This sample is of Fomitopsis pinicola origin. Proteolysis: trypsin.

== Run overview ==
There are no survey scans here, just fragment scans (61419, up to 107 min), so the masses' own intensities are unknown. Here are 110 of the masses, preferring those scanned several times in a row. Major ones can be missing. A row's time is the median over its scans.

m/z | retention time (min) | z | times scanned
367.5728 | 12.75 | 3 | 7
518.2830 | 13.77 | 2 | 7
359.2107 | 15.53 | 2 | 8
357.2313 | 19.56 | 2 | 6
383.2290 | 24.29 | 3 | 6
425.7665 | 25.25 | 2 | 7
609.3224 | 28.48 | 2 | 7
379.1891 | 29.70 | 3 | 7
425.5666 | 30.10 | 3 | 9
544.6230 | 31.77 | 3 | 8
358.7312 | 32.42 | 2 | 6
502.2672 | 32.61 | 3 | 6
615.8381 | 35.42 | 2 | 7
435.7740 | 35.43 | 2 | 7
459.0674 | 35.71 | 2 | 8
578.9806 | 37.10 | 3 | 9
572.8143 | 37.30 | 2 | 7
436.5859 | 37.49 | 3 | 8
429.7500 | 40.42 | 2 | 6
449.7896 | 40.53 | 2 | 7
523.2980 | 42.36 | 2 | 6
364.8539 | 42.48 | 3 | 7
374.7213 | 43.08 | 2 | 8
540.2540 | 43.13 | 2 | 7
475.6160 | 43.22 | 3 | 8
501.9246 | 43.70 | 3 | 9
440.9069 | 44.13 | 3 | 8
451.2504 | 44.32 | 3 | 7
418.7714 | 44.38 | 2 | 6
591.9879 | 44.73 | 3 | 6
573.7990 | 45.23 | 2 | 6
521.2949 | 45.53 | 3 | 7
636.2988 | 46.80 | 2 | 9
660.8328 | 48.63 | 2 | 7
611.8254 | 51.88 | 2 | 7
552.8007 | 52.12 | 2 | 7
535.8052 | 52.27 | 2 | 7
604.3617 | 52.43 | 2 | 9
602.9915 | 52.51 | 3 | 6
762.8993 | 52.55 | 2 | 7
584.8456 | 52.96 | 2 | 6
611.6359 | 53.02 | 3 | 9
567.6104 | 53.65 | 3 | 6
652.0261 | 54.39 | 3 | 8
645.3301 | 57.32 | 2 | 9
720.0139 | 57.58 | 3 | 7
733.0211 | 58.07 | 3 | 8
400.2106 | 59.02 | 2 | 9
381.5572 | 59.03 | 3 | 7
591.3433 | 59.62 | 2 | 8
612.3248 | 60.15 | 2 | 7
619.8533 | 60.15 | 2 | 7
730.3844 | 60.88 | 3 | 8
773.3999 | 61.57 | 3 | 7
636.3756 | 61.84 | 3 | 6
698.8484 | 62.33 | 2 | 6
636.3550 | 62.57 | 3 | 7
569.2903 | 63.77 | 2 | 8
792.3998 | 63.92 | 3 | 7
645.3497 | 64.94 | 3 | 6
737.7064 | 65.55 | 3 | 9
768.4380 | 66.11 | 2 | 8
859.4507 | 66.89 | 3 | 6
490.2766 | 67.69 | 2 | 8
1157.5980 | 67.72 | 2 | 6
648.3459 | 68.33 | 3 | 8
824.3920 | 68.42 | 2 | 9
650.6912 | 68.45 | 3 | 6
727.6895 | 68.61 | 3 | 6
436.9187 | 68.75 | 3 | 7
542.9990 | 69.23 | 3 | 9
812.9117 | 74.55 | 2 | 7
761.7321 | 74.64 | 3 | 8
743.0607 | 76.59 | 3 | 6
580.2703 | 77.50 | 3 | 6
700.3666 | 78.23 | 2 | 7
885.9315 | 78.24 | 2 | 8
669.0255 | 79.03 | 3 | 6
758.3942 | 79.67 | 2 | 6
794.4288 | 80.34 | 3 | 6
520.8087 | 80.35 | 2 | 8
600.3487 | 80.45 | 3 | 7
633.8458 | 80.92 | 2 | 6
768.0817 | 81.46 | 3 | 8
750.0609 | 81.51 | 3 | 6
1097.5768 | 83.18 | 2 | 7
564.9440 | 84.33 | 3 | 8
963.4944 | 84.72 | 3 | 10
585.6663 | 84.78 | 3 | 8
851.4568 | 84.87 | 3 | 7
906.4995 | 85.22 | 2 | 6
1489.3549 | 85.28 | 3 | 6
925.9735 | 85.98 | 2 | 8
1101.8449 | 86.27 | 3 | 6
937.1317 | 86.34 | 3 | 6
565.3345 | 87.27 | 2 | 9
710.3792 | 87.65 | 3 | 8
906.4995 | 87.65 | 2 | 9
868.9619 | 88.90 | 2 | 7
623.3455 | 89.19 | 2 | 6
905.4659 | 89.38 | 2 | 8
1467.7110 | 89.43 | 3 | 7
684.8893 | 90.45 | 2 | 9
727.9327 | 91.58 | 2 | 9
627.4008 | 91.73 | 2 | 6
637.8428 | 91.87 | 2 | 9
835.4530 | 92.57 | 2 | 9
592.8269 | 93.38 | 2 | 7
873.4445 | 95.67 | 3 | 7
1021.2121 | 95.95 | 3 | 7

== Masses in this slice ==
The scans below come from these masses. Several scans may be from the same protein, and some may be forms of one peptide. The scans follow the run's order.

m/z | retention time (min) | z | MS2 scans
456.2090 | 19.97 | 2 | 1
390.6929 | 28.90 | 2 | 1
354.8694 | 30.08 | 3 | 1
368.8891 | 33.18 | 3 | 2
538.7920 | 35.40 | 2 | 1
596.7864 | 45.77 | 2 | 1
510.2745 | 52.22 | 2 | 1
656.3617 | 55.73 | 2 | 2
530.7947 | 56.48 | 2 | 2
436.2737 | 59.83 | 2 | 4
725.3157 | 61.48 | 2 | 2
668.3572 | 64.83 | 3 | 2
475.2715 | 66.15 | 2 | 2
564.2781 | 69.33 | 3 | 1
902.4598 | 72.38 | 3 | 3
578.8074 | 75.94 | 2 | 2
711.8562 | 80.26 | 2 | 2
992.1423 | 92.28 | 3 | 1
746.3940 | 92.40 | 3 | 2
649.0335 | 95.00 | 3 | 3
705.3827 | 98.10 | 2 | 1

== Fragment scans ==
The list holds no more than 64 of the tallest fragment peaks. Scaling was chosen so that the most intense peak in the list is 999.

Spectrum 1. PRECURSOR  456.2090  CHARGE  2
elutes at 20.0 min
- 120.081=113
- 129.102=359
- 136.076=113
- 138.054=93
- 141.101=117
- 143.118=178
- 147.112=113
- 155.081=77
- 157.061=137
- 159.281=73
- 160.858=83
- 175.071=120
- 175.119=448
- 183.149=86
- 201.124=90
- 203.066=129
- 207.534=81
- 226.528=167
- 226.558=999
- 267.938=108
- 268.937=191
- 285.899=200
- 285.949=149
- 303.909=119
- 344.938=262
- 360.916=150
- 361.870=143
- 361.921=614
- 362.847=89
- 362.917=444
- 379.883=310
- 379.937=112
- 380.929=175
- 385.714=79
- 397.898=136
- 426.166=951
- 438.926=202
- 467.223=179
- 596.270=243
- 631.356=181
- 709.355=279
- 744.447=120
Matched peaks:
ion	m/z
y1	175.119
y3	467.223
y4	596.270
y5	709.355
b2	203.066
a2	175.071
immonium Y	136.076
Peptide: SDLEYER
Match probability: 90%
Lower-ranked matches: none in contention

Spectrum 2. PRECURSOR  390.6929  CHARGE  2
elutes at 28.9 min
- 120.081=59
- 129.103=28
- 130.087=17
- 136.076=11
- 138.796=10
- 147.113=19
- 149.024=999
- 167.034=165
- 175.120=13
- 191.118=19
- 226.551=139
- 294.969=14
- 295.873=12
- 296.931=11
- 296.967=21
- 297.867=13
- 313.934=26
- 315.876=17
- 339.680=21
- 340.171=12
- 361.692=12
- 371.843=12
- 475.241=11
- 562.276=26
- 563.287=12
Matched peaks:
ion	m/z
y1	175.120
y4	475.241
y5	562.276
a2	191.118
immonium F	120.081
Peptide: AFSGGWR
Match probability: 90%
Lower-ranked matches: none in contention

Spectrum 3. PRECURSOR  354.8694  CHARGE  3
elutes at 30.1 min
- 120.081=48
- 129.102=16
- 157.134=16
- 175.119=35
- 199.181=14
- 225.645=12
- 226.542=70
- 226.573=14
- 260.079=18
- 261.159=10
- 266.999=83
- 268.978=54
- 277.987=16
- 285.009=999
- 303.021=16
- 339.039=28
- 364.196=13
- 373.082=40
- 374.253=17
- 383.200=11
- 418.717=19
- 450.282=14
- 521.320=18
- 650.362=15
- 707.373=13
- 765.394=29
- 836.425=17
Matched peaks:
ion	m/z
y1	175.119
y3	374.253
y4	521.320
y5	650.362
y6	765.394
y6 2+	383.200
y7	836.425
y7 2+	418.717
a2	199.181
immonium F	120.081
Peptide: LLADEFAKR
Match probability: 90%
Lower-ranked matches: none in contention

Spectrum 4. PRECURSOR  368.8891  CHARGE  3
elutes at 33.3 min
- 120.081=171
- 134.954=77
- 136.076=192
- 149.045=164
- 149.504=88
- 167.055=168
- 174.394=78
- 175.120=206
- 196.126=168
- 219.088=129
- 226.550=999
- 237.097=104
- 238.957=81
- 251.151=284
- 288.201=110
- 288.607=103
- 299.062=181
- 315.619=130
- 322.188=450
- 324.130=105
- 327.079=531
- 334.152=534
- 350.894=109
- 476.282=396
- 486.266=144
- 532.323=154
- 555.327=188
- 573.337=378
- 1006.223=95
Matched peaks:
ion	m/z
y1	175.120
y2	288.201
y4	476.282
y5	573.337
b2	251.151
b3	322.188
b5	532.323
y5-H2O	555.327
Peptide: LHAPLPSTLR
Match probability: 99%
Lower-ranked matches: none in contention

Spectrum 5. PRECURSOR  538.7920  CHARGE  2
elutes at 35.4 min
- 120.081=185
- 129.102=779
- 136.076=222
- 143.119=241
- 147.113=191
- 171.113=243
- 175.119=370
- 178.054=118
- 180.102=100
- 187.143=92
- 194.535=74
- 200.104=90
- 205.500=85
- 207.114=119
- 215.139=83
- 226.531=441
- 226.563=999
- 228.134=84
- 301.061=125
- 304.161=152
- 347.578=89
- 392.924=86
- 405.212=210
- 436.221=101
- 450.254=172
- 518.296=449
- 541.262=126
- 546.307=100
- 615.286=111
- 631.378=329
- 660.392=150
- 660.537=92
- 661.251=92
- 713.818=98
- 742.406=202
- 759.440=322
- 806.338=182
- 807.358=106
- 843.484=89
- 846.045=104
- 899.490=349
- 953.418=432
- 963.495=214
Matched peaks:
ion	m/z
y1	175.119
y2	304.161
y3	405.212
y4	518.296
y5	631.378
y6	759.440
y8	963.495
b2	171.113
y6-NH3	742.406
y8-CH4SO	899.490
a2	143.119
Peptide: IGM[+15.9949]QLLTER
Match probability: 99%
Lower-ranked matches: none in contention

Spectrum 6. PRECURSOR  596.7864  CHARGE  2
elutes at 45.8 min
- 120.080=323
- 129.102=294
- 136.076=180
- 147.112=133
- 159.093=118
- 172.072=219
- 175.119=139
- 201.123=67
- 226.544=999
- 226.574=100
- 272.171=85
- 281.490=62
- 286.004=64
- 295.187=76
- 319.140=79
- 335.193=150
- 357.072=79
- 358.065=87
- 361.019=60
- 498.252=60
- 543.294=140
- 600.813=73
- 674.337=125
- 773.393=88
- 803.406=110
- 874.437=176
Matched peaks:
ion	m/z
y1	147.112
y3	335.193
y4	498.252
y6	773.393
y7	874.437
b2	172.072
b3	319.140
y1-H2O	129.102
immonium F	120.080
immonium Y	136.076
Peptide: GNFTQFYSTK
Match probability: 99%
Lower-ranked matches: none in contention

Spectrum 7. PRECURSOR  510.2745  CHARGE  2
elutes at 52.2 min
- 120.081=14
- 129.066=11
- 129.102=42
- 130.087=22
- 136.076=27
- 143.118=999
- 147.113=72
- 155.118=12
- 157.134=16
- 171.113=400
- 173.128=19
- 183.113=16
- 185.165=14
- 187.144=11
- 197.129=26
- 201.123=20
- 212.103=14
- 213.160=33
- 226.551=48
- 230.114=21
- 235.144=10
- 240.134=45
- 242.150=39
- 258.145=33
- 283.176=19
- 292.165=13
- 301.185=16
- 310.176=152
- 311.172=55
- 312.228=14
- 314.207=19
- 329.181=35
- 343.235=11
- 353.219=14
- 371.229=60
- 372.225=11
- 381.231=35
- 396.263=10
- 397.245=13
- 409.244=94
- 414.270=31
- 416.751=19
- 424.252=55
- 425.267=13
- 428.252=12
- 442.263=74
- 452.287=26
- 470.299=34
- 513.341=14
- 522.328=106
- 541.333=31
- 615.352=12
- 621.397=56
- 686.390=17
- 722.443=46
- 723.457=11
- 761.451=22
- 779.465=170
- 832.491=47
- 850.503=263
Matched peaks: nothing assigned
Peptide: not identified
A peptide near this m/z would explain some peaks: GLAGTVLVYK [z=2] - y1 147.113, b2 171.113, b3 242.150, y2 310.176, y3 409.244, y4 522.328, y5 621.397, y6 722.443, y7 779.465, y8 850.503

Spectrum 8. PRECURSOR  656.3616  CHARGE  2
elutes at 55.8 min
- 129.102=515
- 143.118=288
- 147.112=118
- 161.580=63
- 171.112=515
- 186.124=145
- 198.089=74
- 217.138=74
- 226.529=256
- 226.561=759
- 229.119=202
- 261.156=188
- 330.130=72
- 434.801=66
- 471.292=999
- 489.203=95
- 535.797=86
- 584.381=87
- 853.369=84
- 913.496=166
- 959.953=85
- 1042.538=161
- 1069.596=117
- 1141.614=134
Matched peaks:
ion	m/z
y1	147.112
y2	261.156
y4	471.292
y5	584.381
y8	913.496
y9	1042.538
y10	1141.614
b2	171.112
y1-H2O	129.102
a2	143.118
int(VE)	229.119
int(DDV)	330.130
Peptide: VAVEDDVIPLNK
Match probability: 99%
Lower-ranked matches: none in contention

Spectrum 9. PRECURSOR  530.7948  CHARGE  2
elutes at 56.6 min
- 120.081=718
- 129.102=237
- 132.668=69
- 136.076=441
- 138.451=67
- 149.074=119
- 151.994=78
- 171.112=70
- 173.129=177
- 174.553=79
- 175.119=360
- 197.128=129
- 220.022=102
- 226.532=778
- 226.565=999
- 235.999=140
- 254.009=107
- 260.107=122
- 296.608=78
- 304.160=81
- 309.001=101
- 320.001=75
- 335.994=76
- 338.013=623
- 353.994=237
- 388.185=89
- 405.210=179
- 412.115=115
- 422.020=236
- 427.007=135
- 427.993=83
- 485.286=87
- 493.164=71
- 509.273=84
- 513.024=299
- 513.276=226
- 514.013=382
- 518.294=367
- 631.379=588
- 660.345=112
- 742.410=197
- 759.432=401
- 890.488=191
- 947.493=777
Relative to scan 5, the neutral mass is about 15.99 Da lighter. Recurring here: that scan's b2, y1, y2, y3, y4, y5 and y6. Moved by the same mass: scan 5's y8 to 947.493.
Matched peaks:
ion	m/z
y1	175.119
y2	304.160
y3	405.210
y4	518.294
y5	631.379
y6	759.432
y7	890.488
y8	947.493
b2	171.112
y3-NH3	388.185
y6-NH3	742.410
Peptide: IGMQLLTER
Match probability: 99%
Lower-ranked matches: none in contention

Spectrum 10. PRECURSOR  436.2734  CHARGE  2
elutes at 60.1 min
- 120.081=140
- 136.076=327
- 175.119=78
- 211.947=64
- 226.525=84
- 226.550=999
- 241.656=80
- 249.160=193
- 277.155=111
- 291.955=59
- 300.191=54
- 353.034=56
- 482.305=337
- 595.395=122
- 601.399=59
Matched peaks:
ion	m/z
y1	175.119
y4	482.305
y4 2+	241.656
y5	595.395
b2	277.155
a2	249.160
immonium Y	136.076
Peptide: YLIPPLR
Match probability: 60%
Lower-ranked matches: none in contention

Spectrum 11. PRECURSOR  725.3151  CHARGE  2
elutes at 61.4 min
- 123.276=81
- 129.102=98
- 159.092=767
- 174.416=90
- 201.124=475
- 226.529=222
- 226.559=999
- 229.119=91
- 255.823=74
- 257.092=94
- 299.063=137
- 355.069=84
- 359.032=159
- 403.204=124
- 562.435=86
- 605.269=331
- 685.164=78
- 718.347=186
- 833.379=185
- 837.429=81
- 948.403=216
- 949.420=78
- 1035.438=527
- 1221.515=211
Matched peaks:
ion	m/z
y4	403.204
y6	605.269
y7	718.347
y8	833.379
y9	948.403
y10	1035.438
y11	1221.515
b2	229.119
a2	201.124
immonium W	159.092
Peptide: DIWSDDISDNGGR
Match probability: 99%
Lower-ranked matches: none in contention

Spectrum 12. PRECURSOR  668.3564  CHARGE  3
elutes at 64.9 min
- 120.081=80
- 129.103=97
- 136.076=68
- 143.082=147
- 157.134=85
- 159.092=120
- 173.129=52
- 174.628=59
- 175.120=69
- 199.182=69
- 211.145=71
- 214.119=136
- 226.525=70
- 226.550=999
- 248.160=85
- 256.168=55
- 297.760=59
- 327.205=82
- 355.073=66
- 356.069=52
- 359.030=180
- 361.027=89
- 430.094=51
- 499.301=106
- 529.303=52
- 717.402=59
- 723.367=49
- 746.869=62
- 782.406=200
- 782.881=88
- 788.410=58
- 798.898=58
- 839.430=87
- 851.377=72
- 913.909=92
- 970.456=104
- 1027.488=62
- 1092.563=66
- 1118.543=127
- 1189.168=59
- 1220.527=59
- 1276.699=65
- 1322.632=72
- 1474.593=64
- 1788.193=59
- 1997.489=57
Matched peaks:
ion	m/z
y2	248.160
y10	1118.543
y12	1322.632
y14 2+	746.869
b2	143.082
b3	214.119
b4	327.205
y1-H2O	129.103
int(AAL)	256.168
immonium F	120.081
Peptide: AAALLAGLGFSEADQSRPTK
Match probability: 90%
Lower-ranked matches: none in contention

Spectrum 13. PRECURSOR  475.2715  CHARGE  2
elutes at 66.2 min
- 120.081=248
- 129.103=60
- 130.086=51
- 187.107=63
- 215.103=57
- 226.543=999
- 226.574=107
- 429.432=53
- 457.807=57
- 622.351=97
Matched peaks:
ion	m/z
y6	622.351
b2	215.103
y1-H2O	129.103
y1-NH3	130.086
a2	187.107
immonium F	120.081
Peptide: VDIFSGLAK
Match probability: 90%
Lower-ranked matches: none in contention

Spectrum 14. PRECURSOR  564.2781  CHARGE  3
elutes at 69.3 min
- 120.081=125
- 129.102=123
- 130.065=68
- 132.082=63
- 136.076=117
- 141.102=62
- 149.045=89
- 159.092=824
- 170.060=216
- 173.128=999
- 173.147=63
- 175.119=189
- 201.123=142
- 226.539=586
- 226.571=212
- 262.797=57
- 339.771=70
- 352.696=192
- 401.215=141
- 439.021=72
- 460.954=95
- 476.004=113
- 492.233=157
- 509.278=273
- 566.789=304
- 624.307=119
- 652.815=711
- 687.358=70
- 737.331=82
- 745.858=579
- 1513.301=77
Matched peaks:
ion	m/z
y1	175.119
y3	401.215
y5 2+	352.696
y8 2+	509.278
y9 2+	566.789
y10 2+	624.307
y11 2+	652.815
y12 2+	745.858
b2	201.123
y5-NH3	687.358
a2	173.128
immonium F	120.081
immonium W	159.092
Peptide: SLWGDDALEFRPER
Match probability: 99%
Lower-ranked matches: none in contention

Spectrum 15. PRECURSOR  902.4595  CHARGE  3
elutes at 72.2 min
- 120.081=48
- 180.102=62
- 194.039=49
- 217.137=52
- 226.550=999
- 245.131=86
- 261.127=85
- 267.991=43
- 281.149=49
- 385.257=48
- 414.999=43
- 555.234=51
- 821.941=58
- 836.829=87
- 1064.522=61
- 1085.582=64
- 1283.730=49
Matched peaks:
ion	m/z
y3	385.257
y9	1085.582
y11	1283.730
y21 2+	1064.522
b2	245.131
a2	217.137
immonium F	120.081
Peptide: IMVFSGGSATEGPGMVVSNELKEPIR
Match probability: 60%
Lower-ranked matches: none in contention

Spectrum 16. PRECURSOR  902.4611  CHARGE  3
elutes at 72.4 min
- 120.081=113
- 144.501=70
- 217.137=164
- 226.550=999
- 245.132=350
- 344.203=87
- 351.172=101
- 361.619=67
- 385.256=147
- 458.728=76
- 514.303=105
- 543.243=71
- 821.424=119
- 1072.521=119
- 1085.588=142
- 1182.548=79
Matched peaks:
ion	m/z
y3	385.256
y4	514.303
y9	1085.588
b2	245.132
b3	344.203
a2	217.137
immonium F	120.081
Peptide: IMVFSGGSATEGPGMVVSNELKEPIR
Match probability: 60%
Lower-ranked matches: none in contention

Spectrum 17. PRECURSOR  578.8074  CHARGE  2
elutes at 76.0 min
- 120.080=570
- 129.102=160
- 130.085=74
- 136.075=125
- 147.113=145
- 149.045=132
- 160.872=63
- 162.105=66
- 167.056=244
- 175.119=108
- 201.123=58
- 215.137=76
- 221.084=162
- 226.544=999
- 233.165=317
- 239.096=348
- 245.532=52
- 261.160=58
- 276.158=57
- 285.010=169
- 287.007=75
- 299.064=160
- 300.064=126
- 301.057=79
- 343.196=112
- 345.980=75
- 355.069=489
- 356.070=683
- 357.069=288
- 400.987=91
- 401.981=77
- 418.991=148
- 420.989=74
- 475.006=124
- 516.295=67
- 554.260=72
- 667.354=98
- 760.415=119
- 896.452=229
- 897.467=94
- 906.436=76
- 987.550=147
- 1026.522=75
Matched peaks:
ion	m/z
y1	147.113
y2	276.158
y4	554.260
y5	667.354
y7	896.452
b2	261.160
y1-H2O	129.102
y1-NH3	130.085
a2	233.165
int(TQL)	343.196
immonium F	120.080
Peptide: LFTQLFMEK
Match probability: 99%
Lower-ranked matches: none in contention

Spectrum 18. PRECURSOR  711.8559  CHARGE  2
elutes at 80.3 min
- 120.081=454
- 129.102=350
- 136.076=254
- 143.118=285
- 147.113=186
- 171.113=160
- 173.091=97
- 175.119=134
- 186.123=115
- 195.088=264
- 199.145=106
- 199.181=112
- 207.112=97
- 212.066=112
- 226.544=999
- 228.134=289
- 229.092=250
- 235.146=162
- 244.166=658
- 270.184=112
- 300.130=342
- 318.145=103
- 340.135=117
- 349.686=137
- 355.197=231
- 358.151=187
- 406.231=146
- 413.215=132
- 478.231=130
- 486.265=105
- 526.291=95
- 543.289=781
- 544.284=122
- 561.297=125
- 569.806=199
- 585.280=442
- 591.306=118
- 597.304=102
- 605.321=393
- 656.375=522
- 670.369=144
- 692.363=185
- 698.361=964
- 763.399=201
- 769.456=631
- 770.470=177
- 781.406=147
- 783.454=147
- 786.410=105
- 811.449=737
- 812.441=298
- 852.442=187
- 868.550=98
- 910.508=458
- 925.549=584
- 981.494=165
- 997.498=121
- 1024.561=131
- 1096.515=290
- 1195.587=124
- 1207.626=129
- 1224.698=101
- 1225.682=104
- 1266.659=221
Matched peaks:
ion	m/z
y1	175.119
y6	781.406
y7	852.442
y8	981.494
y9	1096.515
y10	1195.587
b2	228.134
y6-H2O	763.399
immonium F	120.081
Peptide: INVDEAFC[+57.0215]SLVR
Match probability: 90%
Lower-ranked matches: none in contention
Likely co-fragmented peptide: HGYINLLVNNAGVLLGNQPK [z=3] - y1 147.113, b2 195.088, y2 244.166, b3 358.151, y5 543.289, b5 585.280, y6 656.375, b6 698.361, y7 769.456, b7 811.449, y9 925.549, b9 1024.561, b12 1266.659

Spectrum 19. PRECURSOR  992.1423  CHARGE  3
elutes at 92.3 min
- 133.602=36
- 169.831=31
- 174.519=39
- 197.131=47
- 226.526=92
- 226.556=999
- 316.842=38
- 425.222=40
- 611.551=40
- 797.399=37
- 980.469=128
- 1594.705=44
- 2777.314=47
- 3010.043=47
Matched peaks:
ion	m/z
y3	425.222
y8	980.469
Peptide: SALTIQFIQSHFVDEYDPTIEDSYR
Match probability: 60%
Lower-ranked matches: none in contention

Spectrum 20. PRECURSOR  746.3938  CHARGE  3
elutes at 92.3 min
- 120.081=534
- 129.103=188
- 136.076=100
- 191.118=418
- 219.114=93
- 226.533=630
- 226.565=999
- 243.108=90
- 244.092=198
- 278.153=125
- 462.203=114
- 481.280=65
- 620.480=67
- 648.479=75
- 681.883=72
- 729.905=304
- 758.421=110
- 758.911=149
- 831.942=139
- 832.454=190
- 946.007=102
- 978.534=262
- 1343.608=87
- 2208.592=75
Matched peaks:
ion	m/z
y2	278.153
y8	978.534
y13 2+	729.905
y14 2+	758.421
y15 2+	831.942
y17 2+	946.007
b2	219.114
b4	462.203
y1-H2O	129.103
a2	191.118
int(QD)	244.092
int(PPTGK)	481.280
immonium F	120.081
Peptide: AFQDIFGPPTGKPELFTLMK
Match probability: 90%
Lower-ranked matches: none in contention

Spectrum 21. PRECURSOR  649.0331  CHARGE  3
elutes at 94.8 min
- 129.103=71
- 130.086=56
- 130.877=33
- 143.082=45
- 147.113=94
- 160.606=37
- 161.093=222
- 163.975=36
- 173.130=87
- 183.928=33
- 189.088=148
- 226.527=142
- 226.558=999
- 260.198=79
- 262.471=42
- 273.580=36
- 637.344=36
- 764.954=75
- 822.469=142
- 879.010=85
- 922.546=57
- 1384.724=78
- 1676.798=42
Matched peaks:
ion	m/z
y1	147.113
y2	260.198
y13 2+	764.954
y14 2+	822.469
y15 2+	879.010
b2	189.088
y1-H2O	129.103
y1-NH3	130.086
a2	161.093
Peptide: TSLDTVEDRDLLTLLLK
Match probability: 90%
Lower-ranked matches: none in contention

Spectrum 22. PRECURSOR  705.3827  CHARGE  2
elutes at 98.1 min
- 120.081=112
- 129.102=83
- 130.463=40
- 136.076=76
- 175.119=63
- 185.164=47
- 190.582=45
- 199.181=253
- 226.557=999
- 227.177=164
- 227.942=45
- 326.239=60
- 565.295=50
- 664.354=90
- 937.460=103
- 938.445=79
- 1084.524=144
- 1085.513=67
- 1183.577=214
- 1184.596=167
Matched peaks:
ion	m/z
y1	175.119
y4	565.295
y5	664.354
y8	937.460
y9	1084.524
y10	1183.577
b2	227.177
b3	326.239
a2	199.181
immonium F	120.081
Peptide: IIVFGTDVFGWR
Match probability: 99%
Lower-ranked matches: none in contention

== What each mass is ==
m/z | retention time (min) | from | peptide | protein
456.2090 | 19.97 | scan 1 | SDLEYER | Ras protein (A0A165TJ51)
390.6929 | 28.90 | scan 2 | AFSGGWR | ABC transporter domain-containing protein (A0A165PYU2)
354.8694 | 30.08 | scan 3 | LLADEFAKR | Dienelactone hydrolase domain-containing protein (S8E8A5)
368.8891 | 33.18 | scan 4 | LHAPLPSTLR | Cytochrome P450 (S8E8C6)
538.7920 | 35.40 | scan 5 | IGM[+15.9949]QLLTER | Cytochrome P450 (S8E8C6)
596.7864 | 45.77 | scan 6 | GNFTQFYSTK | ABC transporter domain-containing protein (A0A165PYU2)
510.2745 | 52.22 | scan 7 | unlabelled | -
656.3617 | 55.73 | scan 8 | VAVEDDVIPLNK | Cytochrome P450 (S8E8C6)
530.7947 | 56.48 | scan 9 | IGMQLLTER | Cytochrome P450 (S8E8C6)
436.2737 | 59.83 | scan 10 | YLIPPLR (uncertain) | Cytochrome P450 (S8E8C6), if the peptide is right
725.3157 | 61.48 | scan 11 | DIWSDDISDNGGR | Cytochrome P450 (S8E8C6)
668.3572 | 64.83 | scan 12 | AAALLAGLGFSEADQSRPTK | ABC transporter domain-containing protein (A0A165PYU2)
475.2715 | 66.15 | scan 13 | VDIFSGLAK | Cytochrome P450 (S8E8C6)
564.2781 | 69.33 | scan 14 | SLWGDDALEFRPER | Cytochrome P450 (S8E8C6)
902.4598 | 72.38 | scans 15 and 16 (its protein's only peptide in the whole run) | IMVFSGGSATEGPGMVVSNELKEPIR (uncertain) | Protein transport protein SEC23 (A0A165MX54), if the peptide is right (rests on one peptide)
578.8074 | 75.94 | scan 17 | LFTQLFMEK | Cytochrome P450 (S8E8C6)
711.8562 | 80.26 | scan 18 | INVDEAFC[+57.0215]SLVR | Ras protein (A0A165TJ51)
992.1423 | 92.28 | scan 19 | SALTIQFIQSHFVDEYDPTIEDSYR (uncertain) | Ras protein (A0A165TJ51), if the peptide is right
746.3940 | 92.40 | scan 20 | AFQDIFGPPTGKPELFTLMK | Cytochrome P450 (S8E8C6)
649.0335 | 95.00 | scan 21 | TSLDTVEDRDLLTLLLK | Cytochrome P450 (S8E8C6)
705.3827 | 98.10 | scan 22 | IIVFGTDVFGWR | Dienelactone hydrolase domain-containing protein (S8E8A5)

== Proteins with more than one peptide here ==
- Scans 1 and 18: 2 peptides of Ras protein (DAEQUDRAFT_808188, A0A165TJ51, Daedalea quercina). These scans cover residues 124-130 and 157-168 of its 215 residues. Scan 19 may belong here too.
- Scans 2, 6 and 12: 3 peptides of ABC transporter domain-containing protein (DAEQUDRAFT_738491, A0A165PYU2, Daedalea quercina). These scans cover residues 336-362 and 436-445 of its 735 residues.
- Scans 3 and 22: 2 peptides of Dienelactone hydrolase domain-containing protein (FOMPIDRAFT_1023341, S8E8A5, Fomitopsis schrenkii). These scans cover residues 39-50 and 56-64 of its 260 residues.
- Scans 4, 5, 8, 9, 11, 13, 14, 17, 20 and 21: 9 peptides of Cytochrome P450 (FOMPIDRAFT_1163803, S8E8C6, Fomitopsis schrenkii). These scans cover residues 131-139, 145-157, 160-168, 198-217, 244-252, 267-283, 368-389 and 422-435 of its 529 residues. Scan 10 may belong here too.